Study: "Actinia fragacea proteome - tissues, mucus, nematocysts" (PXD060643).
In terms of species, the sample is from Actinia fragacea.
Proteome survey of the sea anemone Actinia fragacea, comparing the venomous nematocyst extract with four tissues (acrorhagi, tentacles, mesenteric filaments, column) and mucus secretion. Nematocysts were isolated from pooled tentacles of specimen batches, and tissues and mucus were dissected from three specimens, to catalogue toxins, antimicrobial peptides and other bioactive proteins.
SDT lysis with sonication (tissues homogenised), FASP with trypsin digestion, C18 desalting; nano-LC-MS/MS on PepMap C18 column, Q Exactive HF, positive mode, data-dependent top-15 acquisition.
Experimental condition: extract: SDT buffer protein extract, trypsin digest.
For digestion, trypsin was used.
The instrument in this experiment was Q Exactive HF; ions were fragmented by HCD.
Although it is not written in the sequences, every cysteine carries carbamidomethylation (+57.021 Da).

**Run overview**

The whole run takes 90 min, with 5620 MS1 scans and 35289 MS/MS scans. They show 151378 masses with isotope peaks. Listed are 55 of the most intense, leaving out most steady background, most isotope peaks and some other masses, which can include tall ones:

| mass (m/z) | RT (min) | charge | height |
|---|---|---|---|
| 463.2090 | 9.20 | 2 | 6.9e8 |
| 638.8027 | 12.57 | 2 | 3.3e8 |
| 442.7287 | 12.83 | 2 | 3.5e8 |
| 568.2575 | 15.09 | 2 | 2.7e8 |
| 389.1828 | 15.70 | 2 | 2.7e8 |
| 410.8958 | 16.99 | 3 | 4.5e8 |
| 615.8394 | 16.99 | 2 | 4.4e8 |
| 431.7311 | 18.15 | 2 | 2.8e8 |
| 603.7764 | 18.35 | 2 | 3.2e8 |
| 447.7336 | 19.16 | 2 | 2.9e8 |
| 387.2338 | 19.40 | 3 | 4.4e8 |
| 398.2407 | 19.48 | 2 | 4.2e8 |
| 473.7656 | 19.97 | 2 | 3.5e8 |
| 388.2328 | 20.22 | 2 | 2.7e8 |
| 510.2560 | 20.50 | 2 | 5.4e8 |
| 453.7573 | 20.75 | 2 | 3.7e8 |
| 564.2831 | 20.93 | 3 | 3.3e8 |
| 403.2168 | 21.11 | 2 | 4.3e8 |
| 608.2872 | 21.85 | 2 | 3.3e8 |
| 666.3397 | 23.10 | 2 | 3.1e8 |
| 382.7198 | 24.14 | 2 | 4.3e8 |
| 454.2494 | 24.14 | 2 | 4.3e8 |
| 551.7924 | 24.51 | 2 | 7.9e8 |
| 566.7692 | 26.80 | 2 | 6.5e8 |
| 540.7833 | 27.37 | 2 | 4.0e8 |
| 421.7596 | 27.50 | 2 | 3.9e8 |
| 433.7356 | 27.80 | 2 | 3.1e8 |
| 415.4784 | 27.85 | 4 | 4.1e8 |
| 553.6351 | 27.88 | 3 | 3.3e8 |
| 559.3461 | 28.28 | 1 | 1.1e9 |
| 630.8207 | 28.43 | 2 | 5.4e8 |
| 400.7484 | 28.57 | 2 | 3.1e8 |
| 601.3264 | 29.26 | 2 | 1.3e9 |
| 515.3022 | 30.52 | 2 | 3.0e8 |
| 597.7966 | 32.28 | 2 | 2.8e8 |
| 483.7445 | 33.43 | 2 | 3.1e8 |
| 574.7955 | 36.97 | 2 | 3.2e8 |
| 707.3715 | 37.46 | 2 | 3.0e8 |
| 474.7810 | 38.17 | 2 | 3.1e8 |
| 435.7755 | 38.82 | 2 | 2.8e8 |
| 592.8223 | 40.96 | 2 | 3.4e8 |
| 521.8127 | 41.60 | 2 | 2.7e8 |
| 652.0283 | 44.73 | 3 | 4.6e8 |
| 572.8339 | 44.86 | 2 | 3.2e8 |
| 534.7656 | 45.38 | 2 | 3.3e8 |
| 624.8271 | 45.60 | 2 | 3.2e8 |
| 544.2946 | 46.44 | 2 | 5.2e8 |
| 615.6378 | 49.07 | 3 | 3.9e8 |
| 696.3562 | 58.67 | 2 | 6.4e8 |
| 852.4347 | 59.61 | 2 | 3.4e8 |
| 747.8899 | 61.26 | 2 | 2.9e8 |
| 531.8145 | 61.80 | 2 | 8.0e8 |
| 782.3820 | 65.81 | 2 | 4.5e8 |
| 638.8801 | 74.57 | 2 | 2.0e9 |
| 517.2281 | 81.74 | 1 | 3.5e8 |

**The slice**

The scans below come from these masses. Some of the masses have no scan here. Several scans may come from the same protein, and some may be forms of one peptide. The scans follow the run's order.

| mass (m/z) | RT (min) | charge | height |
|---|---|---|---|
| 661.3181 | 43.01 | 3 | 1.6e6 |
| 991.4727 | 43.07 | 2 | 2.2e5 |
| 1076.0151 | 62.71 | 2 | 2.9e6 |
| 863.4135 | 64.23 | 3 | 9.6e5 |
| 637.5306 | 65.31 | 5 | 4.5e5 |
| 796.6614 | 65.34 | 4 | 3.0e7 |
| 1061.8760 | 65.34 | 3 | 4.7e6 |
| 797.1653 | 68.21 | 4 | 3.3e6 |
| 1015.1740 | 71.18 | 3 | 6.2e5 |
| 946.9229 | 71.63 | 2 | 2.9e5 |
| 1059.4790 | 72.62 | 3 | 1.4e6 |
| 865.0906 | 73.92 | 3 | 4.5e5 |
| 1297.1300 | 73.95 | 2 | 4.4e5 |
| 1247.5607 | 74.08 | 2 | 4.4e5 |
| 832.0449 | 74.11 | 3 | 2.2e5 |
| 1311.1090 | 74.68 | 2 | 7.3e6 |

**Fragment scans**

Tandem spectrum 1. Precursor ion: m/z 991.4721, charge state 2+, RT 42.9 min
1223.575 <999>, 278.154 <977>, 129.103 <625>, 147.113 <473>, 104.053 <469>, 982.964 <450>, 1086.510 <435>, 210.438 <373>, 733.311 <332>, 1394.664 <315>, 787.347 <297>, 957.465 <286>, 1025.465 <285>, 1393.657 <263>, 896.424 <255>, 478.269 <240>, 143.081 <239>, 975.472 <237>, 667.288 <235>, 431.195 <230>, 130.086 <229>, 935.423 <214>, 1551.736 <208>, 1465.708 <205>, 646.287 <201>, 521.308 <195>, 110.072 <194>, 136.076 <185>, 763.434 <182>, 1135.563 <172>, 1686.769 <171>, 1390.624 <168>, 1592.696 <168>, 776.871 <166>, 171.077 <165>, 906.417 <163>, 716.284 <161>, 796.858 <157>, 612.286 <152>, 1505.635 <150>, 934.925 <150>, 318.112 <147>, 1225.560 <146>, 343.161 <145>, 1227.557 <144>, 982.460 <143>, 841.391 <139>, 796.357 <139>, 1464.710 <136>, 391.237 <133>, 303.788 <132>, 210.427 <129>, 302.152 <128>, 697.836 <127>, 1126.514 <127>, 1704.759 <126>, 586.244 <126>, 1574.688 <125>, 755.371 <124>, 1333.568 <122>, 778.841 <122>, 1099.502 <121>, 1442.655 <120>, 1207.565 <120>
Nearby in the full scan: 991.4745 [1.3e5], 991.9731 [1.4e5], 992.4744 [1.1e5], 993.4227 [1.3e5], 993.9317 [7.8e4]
Marked peaks: {"147.113": "y1 +K", "278.154": "y2 +M", "391.237": "y3 +I", "478.269": "y4 +S", "755.371": "y6 +YN", "957.465": "y8 +TT", "1086.510": "y9 +E", "1223.575": "y10 +H", "612.286": "y10++", "1393.657": "y12 +GI", "1464.710": "y13 +A", "1551.736": "y14 +S", "906.417": "y16++ +ME", "934.925": "y17++ +G", "302.152": "b3 +LGM", "431.195": "b4 +E", "646.287": "b7 +SAG", "896.424": "b9 +IH", "1025.465": "b10 +E", "1126.514": "b11 +T", "1227.557": "b12 +T", "1390.624": "b13 +Y", "796.357": "b15++ +NS", "1704.759": "b16 +I", "129.103": "y1-H2O", "130.086": "y1-NH3", "1574.688": "b15-NH3", "787.347": "b15-H2O++", "1686.769": "b16-H2O", "982.460": "p-H2O++", "982.964": "p-NH3++", "318.112": "int. GME", "104.053": "imm(M)", "110.072": "imm(H)", "136.076": "imm(Y)", "796.858": "b15++ isotope", "935.423": "y17++ isotope", "1394.664": "y12 isotope", "1465.708": "y13 isotope"}
Ranking: {"LGMESAGIHETTYNSIMK": "99%"}
Protein: a variant or close relative of Actin, cytoplasmic-like (LOC116301916, A0A6P8IJM9, Actinia tenebrosa)

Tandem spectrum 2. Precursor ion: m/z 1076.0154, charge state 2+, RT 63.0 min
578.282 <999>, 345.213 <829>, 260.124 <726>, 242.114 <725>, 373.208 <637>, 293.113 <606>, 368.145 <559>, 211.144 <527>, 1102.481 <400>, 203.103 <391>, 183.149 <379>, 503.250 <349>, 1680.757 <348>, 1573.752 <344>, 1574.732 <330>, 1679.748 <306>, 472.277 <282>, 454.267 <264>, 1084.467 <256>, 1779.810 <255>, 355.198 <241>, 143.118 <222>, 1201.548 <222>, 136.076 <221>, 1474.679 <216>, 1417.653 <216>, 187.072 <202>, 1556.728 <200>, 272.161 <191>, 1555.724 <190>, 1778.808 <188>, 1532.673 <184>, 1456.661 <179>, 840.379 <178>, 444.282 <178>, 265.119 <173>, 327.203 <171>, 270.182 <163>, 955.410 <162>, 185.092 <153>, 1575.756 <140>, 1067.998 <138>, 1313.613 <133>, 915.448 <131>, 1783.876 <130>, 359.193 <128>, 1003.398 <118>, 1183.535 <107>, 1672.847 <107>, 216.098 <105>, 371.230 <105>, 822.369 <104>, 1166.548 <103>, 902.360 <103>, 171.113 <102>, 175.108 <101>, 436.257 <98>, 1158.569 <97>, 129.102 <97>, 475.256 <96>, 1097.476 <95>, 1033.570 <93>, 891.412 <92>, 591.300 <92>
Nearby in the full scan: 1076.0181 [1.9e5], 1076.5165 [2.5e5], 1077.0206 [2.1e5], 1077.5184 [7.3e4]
Marked peaks: {"368.145": "y3 +YEG", "578.282": "y5 +PI", "915.448": "y8 +HTV", "1158.569": "y11 +GVS", "1417.653": "y14 +SGD", "1532.673": "y15 +D", "1679.748": "y16 +F", "840.379": "y16++", "1778.808": "y17 +V", "203.103": "b2 +TT", "260.124": "b3 +G", "373.208": "b4 +I", "472.277": "b5 +V", "1474.679": "b15", "1573.752": "b16 +V", "1783.876": "b18 +PI", "187.072": "y2-H2O", "185.092": "b2-H2O", "242.114": "b3-H2O", "355.198": "b4-H2O", "454.267": "b5-H2O", "1456.661": "b15-H2O", "1555.724": "b16-H2O", "175.108": "a2", "345.213": "a4", "444.282": "a5", "143.118": "int. GI-CO", "171.113": "int. GI", "183.149": "int. PI-CO", "211.144": "int. PI", "265.119": "int. YE-CO", "270.182": "int. GIV", "272.161": "int. TGI", "293.113": "int. YE", "371.230": "int. TGIV", "475.256": "int. IVFD", "503.250": "int. PIYE", "136.076": "imm(Y)", "1556.728": "b16-H2O isotope", "1680.757": "y16 isotope", "1779.810": "y17 isotope"}
Ranking: {"TTGIVFDSGDGVSHTVPIYEG": "99%"}
Protein: Actin, cytoplasmic-like (LOC116301916, A0A6P8IJM9, Actinia tenebrosa)

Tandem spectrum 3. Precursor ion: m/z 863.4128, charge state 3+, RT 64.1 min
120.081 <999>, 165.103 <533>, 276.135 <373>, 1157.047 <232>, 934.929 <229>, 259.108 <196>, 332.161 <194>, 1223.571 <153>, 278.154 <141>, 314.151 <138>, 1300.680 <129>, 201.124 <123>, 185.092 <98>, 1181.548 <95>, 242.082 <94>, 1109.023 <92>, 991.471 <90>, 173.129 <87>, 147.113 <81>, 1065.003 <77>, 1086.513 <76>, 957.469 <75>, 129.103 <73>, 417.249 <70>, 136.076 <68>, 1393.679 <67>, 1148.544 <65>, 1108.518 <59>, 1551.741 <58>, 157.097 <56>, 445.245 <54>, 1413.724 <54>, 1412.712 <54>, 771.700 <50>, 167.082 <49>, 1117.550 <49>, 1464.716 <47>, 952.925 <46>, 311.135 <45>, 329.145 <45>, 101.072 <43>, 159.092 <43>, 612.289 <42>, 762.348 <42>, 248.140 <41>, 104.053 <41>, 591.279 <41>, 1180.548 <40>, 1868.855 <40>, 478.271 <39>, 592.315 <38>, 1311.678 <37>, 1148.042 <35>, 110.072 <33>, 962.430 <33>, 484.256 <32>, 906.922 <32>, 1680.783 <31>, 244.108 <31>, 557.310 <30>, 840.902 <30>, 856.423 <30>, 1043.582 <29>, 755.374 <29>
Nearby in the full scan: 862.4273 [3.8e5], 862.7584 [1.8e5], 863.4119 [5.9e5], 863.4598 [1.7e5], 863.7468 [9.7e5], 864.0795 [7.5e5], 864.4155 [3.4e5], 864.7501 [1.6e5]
Against scan 1, the neutral mass is about 606.29 Da heavier. The peaks in common include that scan's y8, y9, y10, y10++, y12, y13, y14 and y17++.
Marked peaks: {"147.113": "y1 +K", "278.154": "y2 +M", "478.271": "y4 +SI", "592.315": "y5 +N", "755.374": "y6 +Y", "856.423": "y7 +T", "957.469": "y8 +T", "1086.513": "y9 +E", "1223.571": "y10 +H", "612.289": "y10++", "1393.679": "y12 +GI", "1464.716": "y13 +A", "1551.741": "y14 +S", "1680.783": "y15 +E", "840.902": "y15++", "1868.855": "y17 +GM", "934.929": "y17++", "991.471": "y18++ +L", "1065.003": "y19++ +F", "1108.518": "y20++ +S", "1157.047": "y21++ +P", "771.700": "y21+++", "276.135": "b2 +FQ", "129.103": "y1-H2O", "1148.042": "y21-H2O++", "1148.544": "y21-NH3++", "259.108": "b2-NH3", "248.140": "a2", "157.097": "int. PS-CO", "167.082": "int. PS-H2O", "173.129": "int. SI-CO", "185.092": "int. PS", "201.124": "int. SI", "314.151": "int. PSF-H2O", "332.161": "int. PSF", "445.245": "int. PSFL", "101.072": "imm(Q)", "104.053": "imm(M)", "110.072": "imm(H)", "120.081": "imm(F)", "136.076": "imm(Y)", "1109.023": "y20++ isotope"}
Ranking: {"FQPSFLGMESAGIHETTYNSIMK": "99%"}
Protein: a variant or close relative of Actin, cytoplasmic-like (LOC116301916, A0A6P8IJM9, Actinia tenebrosa)

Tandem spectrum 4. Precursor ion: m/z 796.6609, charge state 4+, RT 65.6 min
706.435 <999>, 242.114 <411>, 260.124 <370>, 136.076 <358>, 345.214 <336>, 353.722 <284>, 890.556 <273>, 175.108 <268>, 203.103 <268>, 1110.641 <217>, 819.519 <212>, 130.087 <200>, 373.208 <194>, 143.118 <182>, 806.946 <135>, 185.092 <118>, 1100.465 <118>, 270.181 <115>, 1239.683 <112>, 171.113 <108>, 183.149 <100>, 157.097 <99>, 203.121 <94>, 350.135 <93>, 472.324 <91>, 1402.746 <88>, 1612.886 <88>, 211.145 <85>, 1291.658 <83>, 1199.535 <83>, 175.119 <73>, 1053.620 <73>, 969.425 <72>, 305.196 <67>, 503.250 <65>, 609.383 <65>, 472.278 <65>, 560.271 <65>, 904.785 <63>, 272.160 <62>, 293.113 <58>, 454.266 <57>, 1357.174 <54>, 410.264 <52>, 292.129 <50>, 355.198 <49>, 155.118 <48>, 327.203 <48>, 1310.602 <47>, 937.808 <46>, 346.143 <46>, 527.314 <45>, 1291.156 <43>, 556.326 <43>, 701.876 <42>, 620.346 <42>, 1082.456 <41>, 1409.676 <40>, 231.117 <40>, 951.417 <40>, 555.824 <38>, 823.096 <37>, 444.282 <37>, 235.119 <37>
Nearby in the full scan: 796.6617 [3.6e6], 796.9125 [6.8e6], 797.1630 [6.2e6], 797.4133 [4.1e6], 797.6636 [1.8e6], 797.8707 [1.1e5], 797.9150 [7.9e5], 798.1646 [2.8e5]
Marked peaks: {"175.119": "y1 +R", "472.324": "y4 +AIL", "609.383": "y5 +H", "305.196": "y5++", "706.435": "y6 +P", "353.722": "y6++", "819.519": "y7 +L", "410.264": "y7++", "890.556": "y8 +A", "1053.620": "y9 +Y", "527.314": "y9++", "1110.641": "y10 +G", "555.824": "y10++", "1239.683": "y11 +E", "620.346": "y11++", "1402.746": "y12 +Y", "701.876": "y12++", "1612.886": "y14 +PI", "806.946": "y14++", "1291.156": "y24++", "937.808": "y26+++ +VM", "203.103": "b2 +TT", "260.124": "b3 +G", "373.208": "b4 +I", "472.278": "b5 +V", "185.092": "b2-H2O", "242.114": "b3-H2O", "355.198": "b4-H2O", "454.266": "b5-H2O", "175.108": "a2", "345.214": "a4", "444.282": "a5", "143.118": "int. GI-CO", "157.097": "int. GV", "171.113": "int. GI", "183.149": "int. PI-CO", "203.121": "int. VM-CO", "211.145": "int. PI", "231.117": "int. VM", "235.119": "int. PH", "270.181": "int. GIV", "272.160": "int. TGI", "292.129": "int. GYA", "293.113": "int. YE", "346.143": "int. VMD", "350.135": "int. YEG", "503.250": "int. PIYE", "560.271": "int. PIYEG", "136.076": "imm(Y)", "556.326": "y10++ isotope", "1291.658": "y24++ isotope"}
Ranking: {"TTGIVMDSGDGVTHTVPIYEGYALPHAILR": "99%"}
Protein: a variant or close relative of Actin, cytoplasmic-like (LOC116301916, A0A6P8IJM9, Actinia tenebrosa)

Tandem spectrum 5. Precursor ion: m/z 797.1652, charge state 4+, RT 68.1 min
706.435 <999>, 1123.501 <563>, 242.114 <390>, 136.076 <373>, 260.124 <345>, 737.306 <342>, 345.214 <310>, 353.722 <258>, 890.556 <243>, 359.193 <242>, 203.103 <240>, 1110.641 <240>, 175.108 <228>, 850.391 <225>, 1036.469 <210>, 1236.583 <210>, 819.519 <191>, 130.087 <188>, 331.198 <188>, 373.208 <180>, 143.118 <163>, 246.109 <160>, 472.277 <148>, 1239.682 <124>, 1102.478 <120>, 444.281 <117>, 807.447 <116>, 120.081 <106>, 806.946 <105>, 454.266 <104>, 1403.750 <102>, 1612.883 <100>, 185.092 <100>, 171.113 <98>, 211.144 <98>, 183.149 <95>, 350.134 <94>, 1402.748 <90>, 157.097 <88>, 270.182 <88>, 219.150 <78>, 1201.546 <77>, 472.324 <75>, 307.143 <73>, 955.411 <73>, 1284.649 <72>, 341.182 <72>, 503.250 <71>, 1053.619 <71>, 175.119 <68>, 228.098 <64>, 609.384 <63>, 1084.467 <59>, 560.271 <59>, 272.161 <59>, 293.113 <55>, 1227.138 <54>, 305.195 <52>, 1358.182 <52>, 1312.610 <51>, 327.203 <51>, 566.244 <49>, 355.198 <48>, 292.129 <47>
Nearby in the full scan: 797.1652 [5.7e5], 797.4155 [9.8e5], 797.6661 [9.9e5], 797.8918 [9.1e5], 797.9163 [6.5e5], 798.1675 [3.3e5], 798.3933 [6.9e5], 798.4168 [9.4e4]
Relative to scan 2, this peptide measures about 1034.62 Da heavier. Recurring here: that scan's b2, b3, b4 and b5. Moved by the same mass: scan 2's y3 to 1402.748 (y12 here), y5 to 1612.883 (y14 here).
Marked peaks: {"175.119": "y1 +R", "472.324": "y4 +AIL", "609.384": "y5 +H", "305.195": "y5++", "706.435": "y6 +P", "353.722": "y6++", "819.519": "y7 +L", "890.556": "y8 +A", "1053.619": "y9 +Y", "1110.641": "y10 +G", "1239.682": "y11 +E", "1402.748": "y12 +Y", "1612.883": "y14 +PI", "806.946": "y14++", "203.103": "b2 +TT", "260.124": "b3 +G", "373.208": "b4 +I", "472.277": "b5 +V", "1236.583": "b13", "185.092": "b2-H2O", "242.114": "b3-H2O", "355.198": "b4-H2O", "454.266": "b5-H2O", "175.108": "a2", "345.214": "a4", "444.281": "a5", "143.118": "int. GI-CO", "157.097": "int. GV", "171.113": "int. GI", "183.149": "int. PI-CO", "211.144": "int. PI", "270.182": "int. GIV", "272.161": "int. TGI", "292.129": "int. GYA", "293.113": "int. YE", "350.134": "int. FDS", "503.250": "int. PIYE", "560.271": "int. PIYEG", "120.081": "imm(F)", "136.076": "imm(Y)", "807.447": "y14++ isotope", "1403.750": "y12 isotope"}
Ranking: {"TTGIVFDSGDGVSHTVPIYEGYALPHAILR": "99%"}
Protein: Actin, cytoplasmic-like (LOC116301916, A0A6P8IJM9, Actinia tenebrosa)
Probably mixed in: TSGLISWLGNMQCK, charge 2, m/z 797.89; its peaks: b3 246.109, y2 307.143, b4 359.193, y4 566.244, y6 737.306, y7 850.391, y8 1036.469, y9 1123.501

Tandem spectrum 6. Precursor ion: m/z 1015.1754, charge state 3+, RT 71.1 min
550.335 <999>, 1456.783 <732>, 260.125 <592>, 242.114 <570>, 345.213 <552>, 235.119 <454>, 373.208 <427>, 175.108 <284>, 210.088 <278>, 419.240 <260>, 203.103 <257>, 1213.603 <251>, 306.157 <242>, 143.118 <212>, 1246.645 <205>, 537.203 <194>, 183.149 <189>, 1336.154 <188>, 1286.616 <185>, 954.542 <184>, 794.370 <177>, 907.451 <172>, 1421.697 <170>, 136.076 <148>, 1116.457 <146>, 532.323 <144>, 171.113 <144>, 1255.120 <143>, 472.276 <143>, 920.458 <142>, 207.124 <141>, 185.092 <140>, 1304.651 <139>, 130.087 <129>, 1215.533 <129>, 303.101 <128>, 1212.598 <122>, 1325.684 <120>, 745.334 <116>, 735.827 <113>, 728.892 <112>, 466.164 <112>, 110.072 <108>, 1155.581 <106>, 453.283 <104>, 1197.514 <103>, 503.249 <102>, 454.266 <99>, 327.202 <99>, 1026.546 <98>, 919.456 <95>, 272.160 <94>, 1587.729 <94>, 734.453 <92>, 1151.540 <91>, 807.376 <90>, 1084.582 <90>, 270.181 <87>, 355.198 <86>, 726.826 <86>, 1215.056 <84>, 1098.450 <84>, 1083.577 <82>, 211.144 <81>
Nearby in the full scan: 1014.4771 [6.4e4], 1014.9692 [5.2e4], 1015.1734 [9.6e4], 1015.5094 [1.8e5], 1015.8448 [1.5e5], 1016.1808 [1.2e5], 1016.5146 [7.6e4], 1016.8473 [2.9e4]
Compared with scan 4, the neutral mass is about 140.11 Da lighter. Recurring here: that scan's b2, b3, b4 and b5.
Marked peaks: {"453.283": "y4", "550.335": "y5 +P", "734.453": "y7 +AL", "954.542": "y9 +GY", "1083.577": "y10 +E", "1246.645": "y11 +Y", "1456.783": "y13 +PI", "728.892": "y13++", "1155.581": "y22++", "1286.616": "y24++ +M(+15.99)D", "1336.154": "y25++ +V", "203.103": "b2 +TT", "260.125": "b3 +G", "373.208": "b4 +I", "472.276": "b5 +V", "1587.729": "b16", "794.370": "b16++", "185.092": "b2-H2O", "242.114": "b3-H2O", "355.198": "b4-H2O", "454.266": "b5-H2O", "735.827": "b15-H2O++", "175.108": "a2", "345.213": "a4", "143.118": "int. GI-CO", "171.113": "int. GI", "183.149": "int. PI-CO", "207.124": "int. PH-CO", "211.144": "int. PI", "235.119": "int. PH", "270.181": "int. GIV", "272.160": "int. TGI", "306.157": "int. PHA", "419.240": "int. ALPH", "503.249": "int. PIYE", "110.072": "imm(H)", "136.076": "imm(Y)", "1084.582": "y10 isotope"}
Ranking: {"TTGIVM(+15.99)DSGDGVTHTVPIYEGYALPHAIL": "85%", "something else": "15%"}
Protein: a variant or close relative of Actin, cytoplasmic-like (LOC116301916, A0A6P8IJM9, Actinia tenebrosa)

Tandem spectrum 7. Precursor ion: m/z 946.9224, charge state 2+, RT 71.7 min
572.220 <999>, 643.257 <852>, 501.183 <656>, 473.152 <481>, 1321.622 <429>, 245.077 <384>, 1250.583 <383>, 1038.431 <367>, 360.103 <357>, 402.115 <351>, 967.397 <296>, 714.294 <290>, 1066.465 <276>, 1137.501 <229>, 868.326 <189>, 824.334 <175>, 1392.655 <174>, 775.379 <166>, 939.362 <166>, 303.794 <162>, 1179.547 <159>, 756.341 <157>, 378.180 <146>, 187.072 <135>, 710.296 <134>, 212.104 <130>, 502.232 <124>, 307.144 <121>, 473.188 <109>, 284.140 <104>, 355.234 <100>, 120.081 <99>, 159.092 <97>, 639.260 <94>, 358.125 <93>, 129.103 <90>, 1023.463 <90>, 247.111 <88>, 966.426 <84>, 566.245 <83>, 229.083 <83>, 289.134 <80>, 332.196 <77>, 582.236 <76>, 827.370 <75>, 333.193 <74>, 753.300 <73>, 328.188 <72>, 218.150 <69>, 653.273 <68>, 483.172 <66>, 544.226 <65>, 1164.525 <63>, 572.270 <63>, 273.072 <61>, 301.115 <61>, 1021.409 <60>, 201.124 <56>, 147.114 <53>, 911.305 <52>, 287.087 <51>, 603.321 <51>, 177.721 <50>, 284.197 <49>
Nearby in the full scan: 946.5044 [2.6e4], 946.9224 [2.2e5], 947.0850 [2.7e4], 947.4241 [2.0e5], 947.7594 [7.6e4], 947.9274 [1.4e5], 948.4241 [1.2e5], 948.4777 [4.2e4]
Marked peaks: {"147.114": "y1 +K", "307.144": "y2 +C", "582.236": "y5 +SGM", "639.260": "y6 +G", "753.300": "y7 +N", "868.326": "y8 +D", "967.397": "y9 +V", "1066.465": "y10 +V", "1179.547": "y11 +L", "1250.583": "y12 +A", "1321.622": "y13 +A", "229.083": "b2 +(+42.01)-AD", "358.125": "b3 +E", "473.152": "b4 +D", "572.220": "b5 +V", "643.257": "b6 +A", "714.294": "b7 +A", "827.370": "b8 +L", "129.103": "y1-H2O", "289.134": "y2-H2O", "544.226": "a5", "245.077": "int. DE", "284.197": "int. ALV", "355.234": "int. VAAL", "360.103": "int. DED"}
Ranking: {"(+42.01)-ADEDVAALVVDNGSGMCK": "99%"}
Protein: Actin, cytoplasmic-like (LOC116301916, A0A6P8IJM9, Actinia tenebrosa)

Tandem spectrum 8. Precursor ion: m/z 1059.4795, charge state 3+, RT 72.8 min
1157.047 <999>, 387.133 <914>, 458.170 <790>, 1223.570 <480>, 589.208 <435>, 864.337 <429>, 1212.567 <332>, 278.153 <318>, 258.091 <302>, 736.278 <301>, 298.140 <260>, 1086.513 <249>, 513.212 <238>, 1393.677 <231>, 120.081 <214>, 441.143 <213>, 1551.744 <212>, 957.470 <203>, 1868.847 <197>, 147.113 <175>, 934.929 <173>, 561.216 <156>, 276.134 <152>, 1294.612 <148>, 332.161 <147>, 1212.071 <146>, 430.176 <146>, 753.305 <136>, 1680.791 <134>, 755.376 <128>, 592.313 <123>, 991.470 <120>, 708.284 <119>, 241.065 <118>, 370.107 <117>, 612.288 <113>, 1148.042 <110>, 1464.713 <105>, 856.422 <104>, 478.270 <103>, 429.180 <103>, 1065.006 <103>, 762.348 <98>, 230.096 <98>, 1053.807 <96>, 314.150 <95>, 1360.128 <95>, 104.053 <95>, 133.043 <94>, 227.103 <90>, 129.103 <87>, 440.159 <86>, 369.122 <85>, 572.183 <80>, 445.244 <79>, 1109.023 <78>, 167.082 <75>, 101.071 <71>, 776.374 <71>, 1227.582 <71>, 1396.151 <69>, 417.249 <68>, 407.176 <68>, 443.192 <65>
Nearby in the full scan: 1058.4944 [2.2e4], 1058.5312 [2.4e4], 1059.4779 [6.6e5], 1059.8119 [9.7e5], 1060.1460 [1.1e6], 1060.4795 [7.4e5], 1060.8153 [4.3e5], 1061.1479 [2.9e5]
Relative to scan 3, the neutral mass is about 588.20 Da heavier. Recurring here: that scan's y13, y14, y15, y17, y17++, y18++, y19++ and y21++. Shifted by that mass: scan 3's b2 to 864.337 (b7 here).
Marked peaks: {"147.113": "y1 +K", "278.153": "y2 +M", "478.270": "y4 +SI", "592.313": "y5 +N", "755.376": "y6 +Y", "856.422": "y7 +T", "957.470": "y8 +T", "1086.513": "y9 +E", "1223.570": "y10 +H", "612.288": "y10++", "1393.677": "y12 +GI", "1464.713": "y13 +A", "1551.744": "y14 +S", "776.374": "y14++", "1680.791": "y15 +E", "1868.847": "y17 +GM", "934.929": "y17++", "991.470": "y18++ +L", "1065.006": "y19++ +F", "1157.047": "y21++ +PS", "1294.612": "y23++ +FQ", "1360.128": "y24++ +M", "258.091": "b2 +CP", "387.133": "b3 +E", "458.170": "b4 +A", "589.208": "b5 +M", "736.278": "b6 +F", "864.337": "b7 +Q", "129.103": "y1-H2O", "1148.042": "y21-H2O++", "1212.071": "y22-H2O++", "1212.567": "y22-NH3++", "369.122": "b3-H2O", "440.159": "b4-H2O", "133.043": "a1", "230.096": "a2", "430.176": "a4", "561.216": "a5", "708.284": "a6", "1053.807": "p-NH3+++", "227.103": "int. PE", "276.134": "int. FQ", "298.140": "int. PEA", "314.150": "int. PSF-H2O", "332.161": "int. PSF", "407.176": "int. MFQ", "429.180": "int. PEAM", "445.244": "int. PSFL", "101.071": "imm(Q)", "104.053": "imm(M)", "120.081": "imm(F)"}
Ranking: {"CPEAMFQPSFLGMESAGIHETTYNSIMK": "99%"}
Protein: a variant or close relative of Actin, cytoplasmic-like (LOC116301916, A0A6P8IJM9, Actinia tenebrosa)

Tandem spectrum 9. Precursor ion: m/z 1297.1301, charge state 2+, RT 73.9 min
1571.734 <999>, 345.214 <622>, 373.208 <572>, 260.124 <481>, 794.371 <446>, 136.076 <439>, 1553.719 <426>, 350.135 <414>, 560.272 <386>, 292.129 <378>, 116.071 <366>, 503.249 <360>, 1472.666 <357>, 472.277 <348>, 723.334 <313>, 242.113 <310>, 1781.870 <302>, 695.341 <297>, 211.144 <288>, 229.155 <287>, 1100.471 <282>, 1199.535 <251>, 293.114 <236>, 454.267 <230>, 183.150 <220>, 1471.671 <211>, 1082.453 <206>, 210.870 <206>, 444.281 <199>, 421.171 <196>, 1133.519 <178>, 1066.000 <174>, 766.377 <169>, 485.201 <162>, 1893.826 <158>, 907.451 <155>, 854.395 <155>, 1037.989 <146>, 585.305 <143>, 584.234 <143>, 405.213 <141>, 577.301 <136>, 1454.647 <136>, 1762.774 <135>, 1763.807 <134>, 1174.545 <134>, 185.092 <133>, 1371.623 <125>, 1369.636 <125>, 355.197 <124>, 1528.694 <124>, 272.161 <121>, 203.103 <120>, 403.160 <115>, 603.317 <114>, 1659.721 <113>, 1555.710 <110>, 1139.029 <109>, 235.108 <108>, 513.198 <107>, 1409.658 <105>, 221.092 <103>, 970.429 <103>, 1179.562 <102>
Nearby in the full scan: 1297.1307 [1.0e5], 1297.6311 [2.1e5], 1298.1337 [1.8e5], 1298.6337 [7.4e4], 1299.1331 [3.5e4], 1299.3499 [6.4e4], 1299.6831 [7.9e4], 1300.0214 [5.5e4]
Against scan 4, this peptide measures about 590.37 Da lighter. Recurring here: scan 4's b2, b3, b4 and b5. Moved by the same mass: that scan's y6 to 116.071 (y1 here), y7 to 229.155 (y2 here).
Marked peaks: {"116.071": "y1 +P", "229.155": "y2 +L", "203.103": "b2 +TT", "260.124": "b3 +G", "373.208": "b4 +I", "472.277": "b5 +V", "603.317": "b6 +M", "1133.519": "b12", "1371.623": "b14 +TH", "1472.666": "b15 +T", "1571.734": "b16 +V", "1781.870": "b18 +PI", "1066.000": "b21++ +YEG", "211.144": "y2-H2O", "794.371": "y7-H2O", "907.451": "y8-H2O", "185.092": "b2-H2O", "242.113": "b3-H2O", "355.197": "b4-H2O", "454.267": "b5-H2O", "585.305": "b6-H2O", "1454.647": "b15-H2O", "1553.719": "b16-H2O", "345.214": "a4", "444.281": "a5", "221.092": "int. GY", "235.108": "int. YA", "272.161": "int. TGI", "292.129": "int. GYA", "293.114": "int. YE", "350.135": "int. YEG", "405.213": "int. GYAL", "421.171": "int. EGYA", "503.249": "int. PIYE", "513.198": "int. YEGY", "560.272": "int. PIYEG", "723.334": "int. PIYEGY", "136.076": "imm(Y)"}
Ranking: {"TTGIVMDSGDGVTHTVPIYEGYALP": "99%"}
Protein: a variant or close relative of Actin, cytoplasmic-like (LOC116301916, A0A6P8IJM9, Actinia tenebrosa)

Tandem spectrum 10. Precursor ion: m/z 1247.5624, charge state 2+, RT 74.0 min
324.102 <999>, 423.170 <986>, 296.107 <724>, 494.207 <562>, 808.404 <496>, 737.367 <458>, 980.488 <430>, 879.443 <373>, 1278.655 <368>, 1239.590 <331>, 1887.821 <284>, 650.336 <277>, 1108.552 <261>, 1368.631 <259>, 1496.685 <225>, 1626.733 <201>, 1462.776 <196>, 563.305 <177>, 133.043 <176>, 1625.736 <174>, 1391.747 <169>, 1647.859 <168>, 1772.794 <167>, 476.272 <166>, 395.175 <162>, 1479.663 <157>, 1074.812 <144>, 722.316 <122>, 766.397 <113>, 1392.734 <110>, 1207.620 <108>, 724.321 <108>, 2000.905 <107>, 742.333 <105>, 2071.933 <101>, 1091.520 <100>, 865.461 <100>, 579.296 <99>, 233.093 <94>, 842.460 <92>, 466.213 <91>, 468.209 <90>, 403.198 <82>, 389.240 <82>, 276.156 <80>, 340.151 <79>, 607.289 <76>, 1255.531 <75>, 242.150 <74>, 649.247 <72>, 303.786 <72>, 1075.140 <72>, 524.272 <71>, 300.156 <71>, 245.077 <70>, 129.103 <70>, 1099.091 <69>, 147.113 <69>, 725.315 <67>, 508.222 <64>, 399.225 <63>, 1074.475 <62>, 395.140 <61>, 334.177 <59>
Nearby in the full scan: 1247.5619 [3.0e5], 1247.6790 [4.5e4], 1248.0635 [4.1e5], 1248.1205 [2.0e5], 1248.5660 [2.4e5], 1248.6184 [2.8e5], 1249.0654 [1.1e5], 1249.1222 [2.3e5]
Marked peaks: {"147.113": "y1 +K", "276.156": "y2 +E", "389.240": "y3 +L", "476.272": "y4 +S", "563.305": "y5 +S", "650.336": "y6 +S", "737.367": "y7 +S", "808.404": "y8 +A", "879.443": "y9 +A", "980.488": "y10 +T", "1108.552": "y11 +Q", "1239.590": "y12 +M", "1368.631": "y13 +E", "1496.685": "y14 +Q", "1625.736": "y15 +E", "1772.794": "y16 +F", "1887.821": "y17 +D", "2000.905": "y18 +L", "2071.933": "y19 +A", "324.102": "b2 +CY", "423.170": "b3 +V", "494.207": "b4 +A", "607.289": "b5 +L", "722.316": "b6 +D", "1255.531": "b10", "129.103": "y1-H2O", "1091.520": "y11-NH3", "1479.663": "y14-NH3", "133.043": "a1", "296.107": "a2", "395.175": "a3", "466.213": "a4", "579.296": "a5", "300.156": "int. ALD", "334.177": "int. YVA", "399.225": "int. VALD", "1626.733": "y15 isotope"}
Ranking: {"CYVALDFEQEMQTAASSSSLEK": "99%"}
Protein: a variant or close relative of Actin, cytoplasmic-like (LOC116301916, A0A6P8IJM9, Actinia tenebrosa)

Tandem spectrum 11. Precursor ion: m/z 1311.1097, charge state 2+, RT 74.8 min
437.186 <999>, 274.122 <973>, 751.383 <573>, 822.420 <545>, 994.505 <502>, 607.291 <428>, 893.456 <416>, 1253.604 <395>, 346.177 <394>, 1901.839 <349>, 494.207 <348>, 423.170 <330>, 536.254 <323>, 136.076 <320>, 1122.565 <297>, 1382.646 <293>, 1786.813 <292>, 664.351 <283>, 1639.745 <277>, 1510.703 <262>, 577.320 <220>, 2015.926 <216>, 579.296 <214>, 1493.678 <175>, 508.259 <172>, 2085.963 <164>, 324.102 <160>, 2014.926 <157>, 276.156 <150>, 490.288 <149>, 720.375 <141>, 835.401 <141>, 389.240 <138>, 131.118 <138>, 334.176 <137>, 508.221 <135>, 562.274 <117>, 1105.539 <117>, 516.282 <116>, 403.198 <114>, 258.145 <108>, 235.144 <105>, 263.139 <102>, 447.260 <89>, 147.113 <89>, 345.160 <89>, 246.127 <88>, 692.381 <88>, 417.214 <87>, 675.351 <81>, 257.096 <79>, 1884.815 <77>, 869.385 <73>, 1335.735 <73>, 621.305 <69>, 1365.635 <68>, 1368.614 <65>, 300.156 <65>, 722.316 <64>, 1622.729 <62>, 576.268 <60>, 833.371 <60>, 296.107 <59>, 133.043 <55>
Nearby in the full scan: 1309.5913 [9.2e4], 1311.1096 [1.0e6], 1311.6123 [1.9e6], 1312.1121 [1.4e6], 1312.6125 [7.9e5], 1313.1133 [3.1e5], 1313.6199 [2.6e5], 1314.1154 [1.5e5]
Marked peaks: nothing assigned
Ranking: unidentified

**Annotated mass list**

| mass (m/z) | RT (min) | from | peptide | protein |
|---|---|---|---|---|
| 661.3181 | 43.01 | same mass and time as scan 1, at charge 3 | LGMESAGIHETTYNSIMK | a variant or close relative of Actin, cytoplasmic-like (A0A6P8IJM9) |
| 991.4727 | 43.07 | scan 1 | LGMESAGIHETTYNSIMK | a variant or close relative of Actin, cytoplasmic-like (A0A6P8IJM9) |
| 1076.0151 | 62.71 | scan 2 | TTGIVFDSGDGVSHTVPIYEG | Actin, cytoplasmic-like (A0A6P8IJM9) |
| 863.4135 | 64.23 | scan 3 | FQPSFLGMESAGIHETTYNSIMK | a variant or close relative of Actin, cytoplasmic-like (A0A6P8IJM9) |
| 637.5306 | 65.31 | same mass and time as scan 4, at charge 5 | TTGIVMDSGDGVTHTVPIYEGYALPHAILR | a variant or close relative of Actin, cytoplasmic-like (A0A6P8IJM9) |
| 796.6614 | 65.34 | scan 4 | TTGIVMDSGDGVTHTVPIYEGYALPHAILR | a variant or close relative of Actin, cytoplasmic-like (A0A6P8IJM9) |
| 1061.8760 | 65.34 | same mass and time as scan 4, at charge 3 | TTGIVMDSGDGVTHTVPIYEGYALPHAILR | a variant or close relative of Actin, cytoplasmic-like (A0A6P8IJM9) |
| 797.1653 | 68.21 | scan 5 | TTGIVFDSGDGVSHTVPIYEGYALPHAILR | Actin, cytoplasmic-like (A0A6P8IJM9) |
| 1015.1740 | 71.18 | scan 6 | TTGIVM(+15.99)DSGDGVTHTVPIYEGYALPHAIL | a variant or close relative of Actin, cytoplasmic-like (A0A6P8IJM9) |
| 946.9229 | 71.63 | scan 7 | (+42.01)-ADEDVAALVVDNGSGMCK | Actin, cytoplasmic-like (A0A6P8IJM9) |
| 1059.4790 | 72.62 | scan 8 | CPEAMFQPSFLGMESAGIHETTYNSIMK | a variant or close relative of Actin, cytoplasmic-like (A0A6P8IJM9) |
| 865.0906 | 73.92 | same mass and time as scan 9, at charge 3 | TTGIVMDSGDGVTHTVPIYEGYALP | a variant or close relative of Actin, cytoplasmic-like (A0A6P8IJM9) |
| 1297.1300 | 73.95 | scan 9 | TTGIVMDSGDGVTHTVPIYEGYALP | a variant or close relative of Actin, cytoplasmic-like (A0A6P8IJM9) |
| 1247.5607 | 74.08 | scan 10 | CYVALDFEQEMQTAASSSSLEK | a variant or close relative of Actin, cytoplasmic-like (A0A6P8IJM9) |
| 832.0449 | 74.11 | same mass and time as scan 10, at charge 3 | CYVALDFEQEMQTAASSSSLEK | a variant or close relative of Actin, cytoplasmic-like (A0A6P8IJM9) |
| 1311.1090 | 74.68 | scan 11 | unlabelled | - |

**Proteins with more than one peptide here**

- Scans 1, 2, 3, 4, 5, 6, 7, 8, 9 and 10: 10 peptides of Actin, cytoplasmic-like (LOC116301916, A0A6P8IJM9, Actinia tenebrosa) or of its close relatives.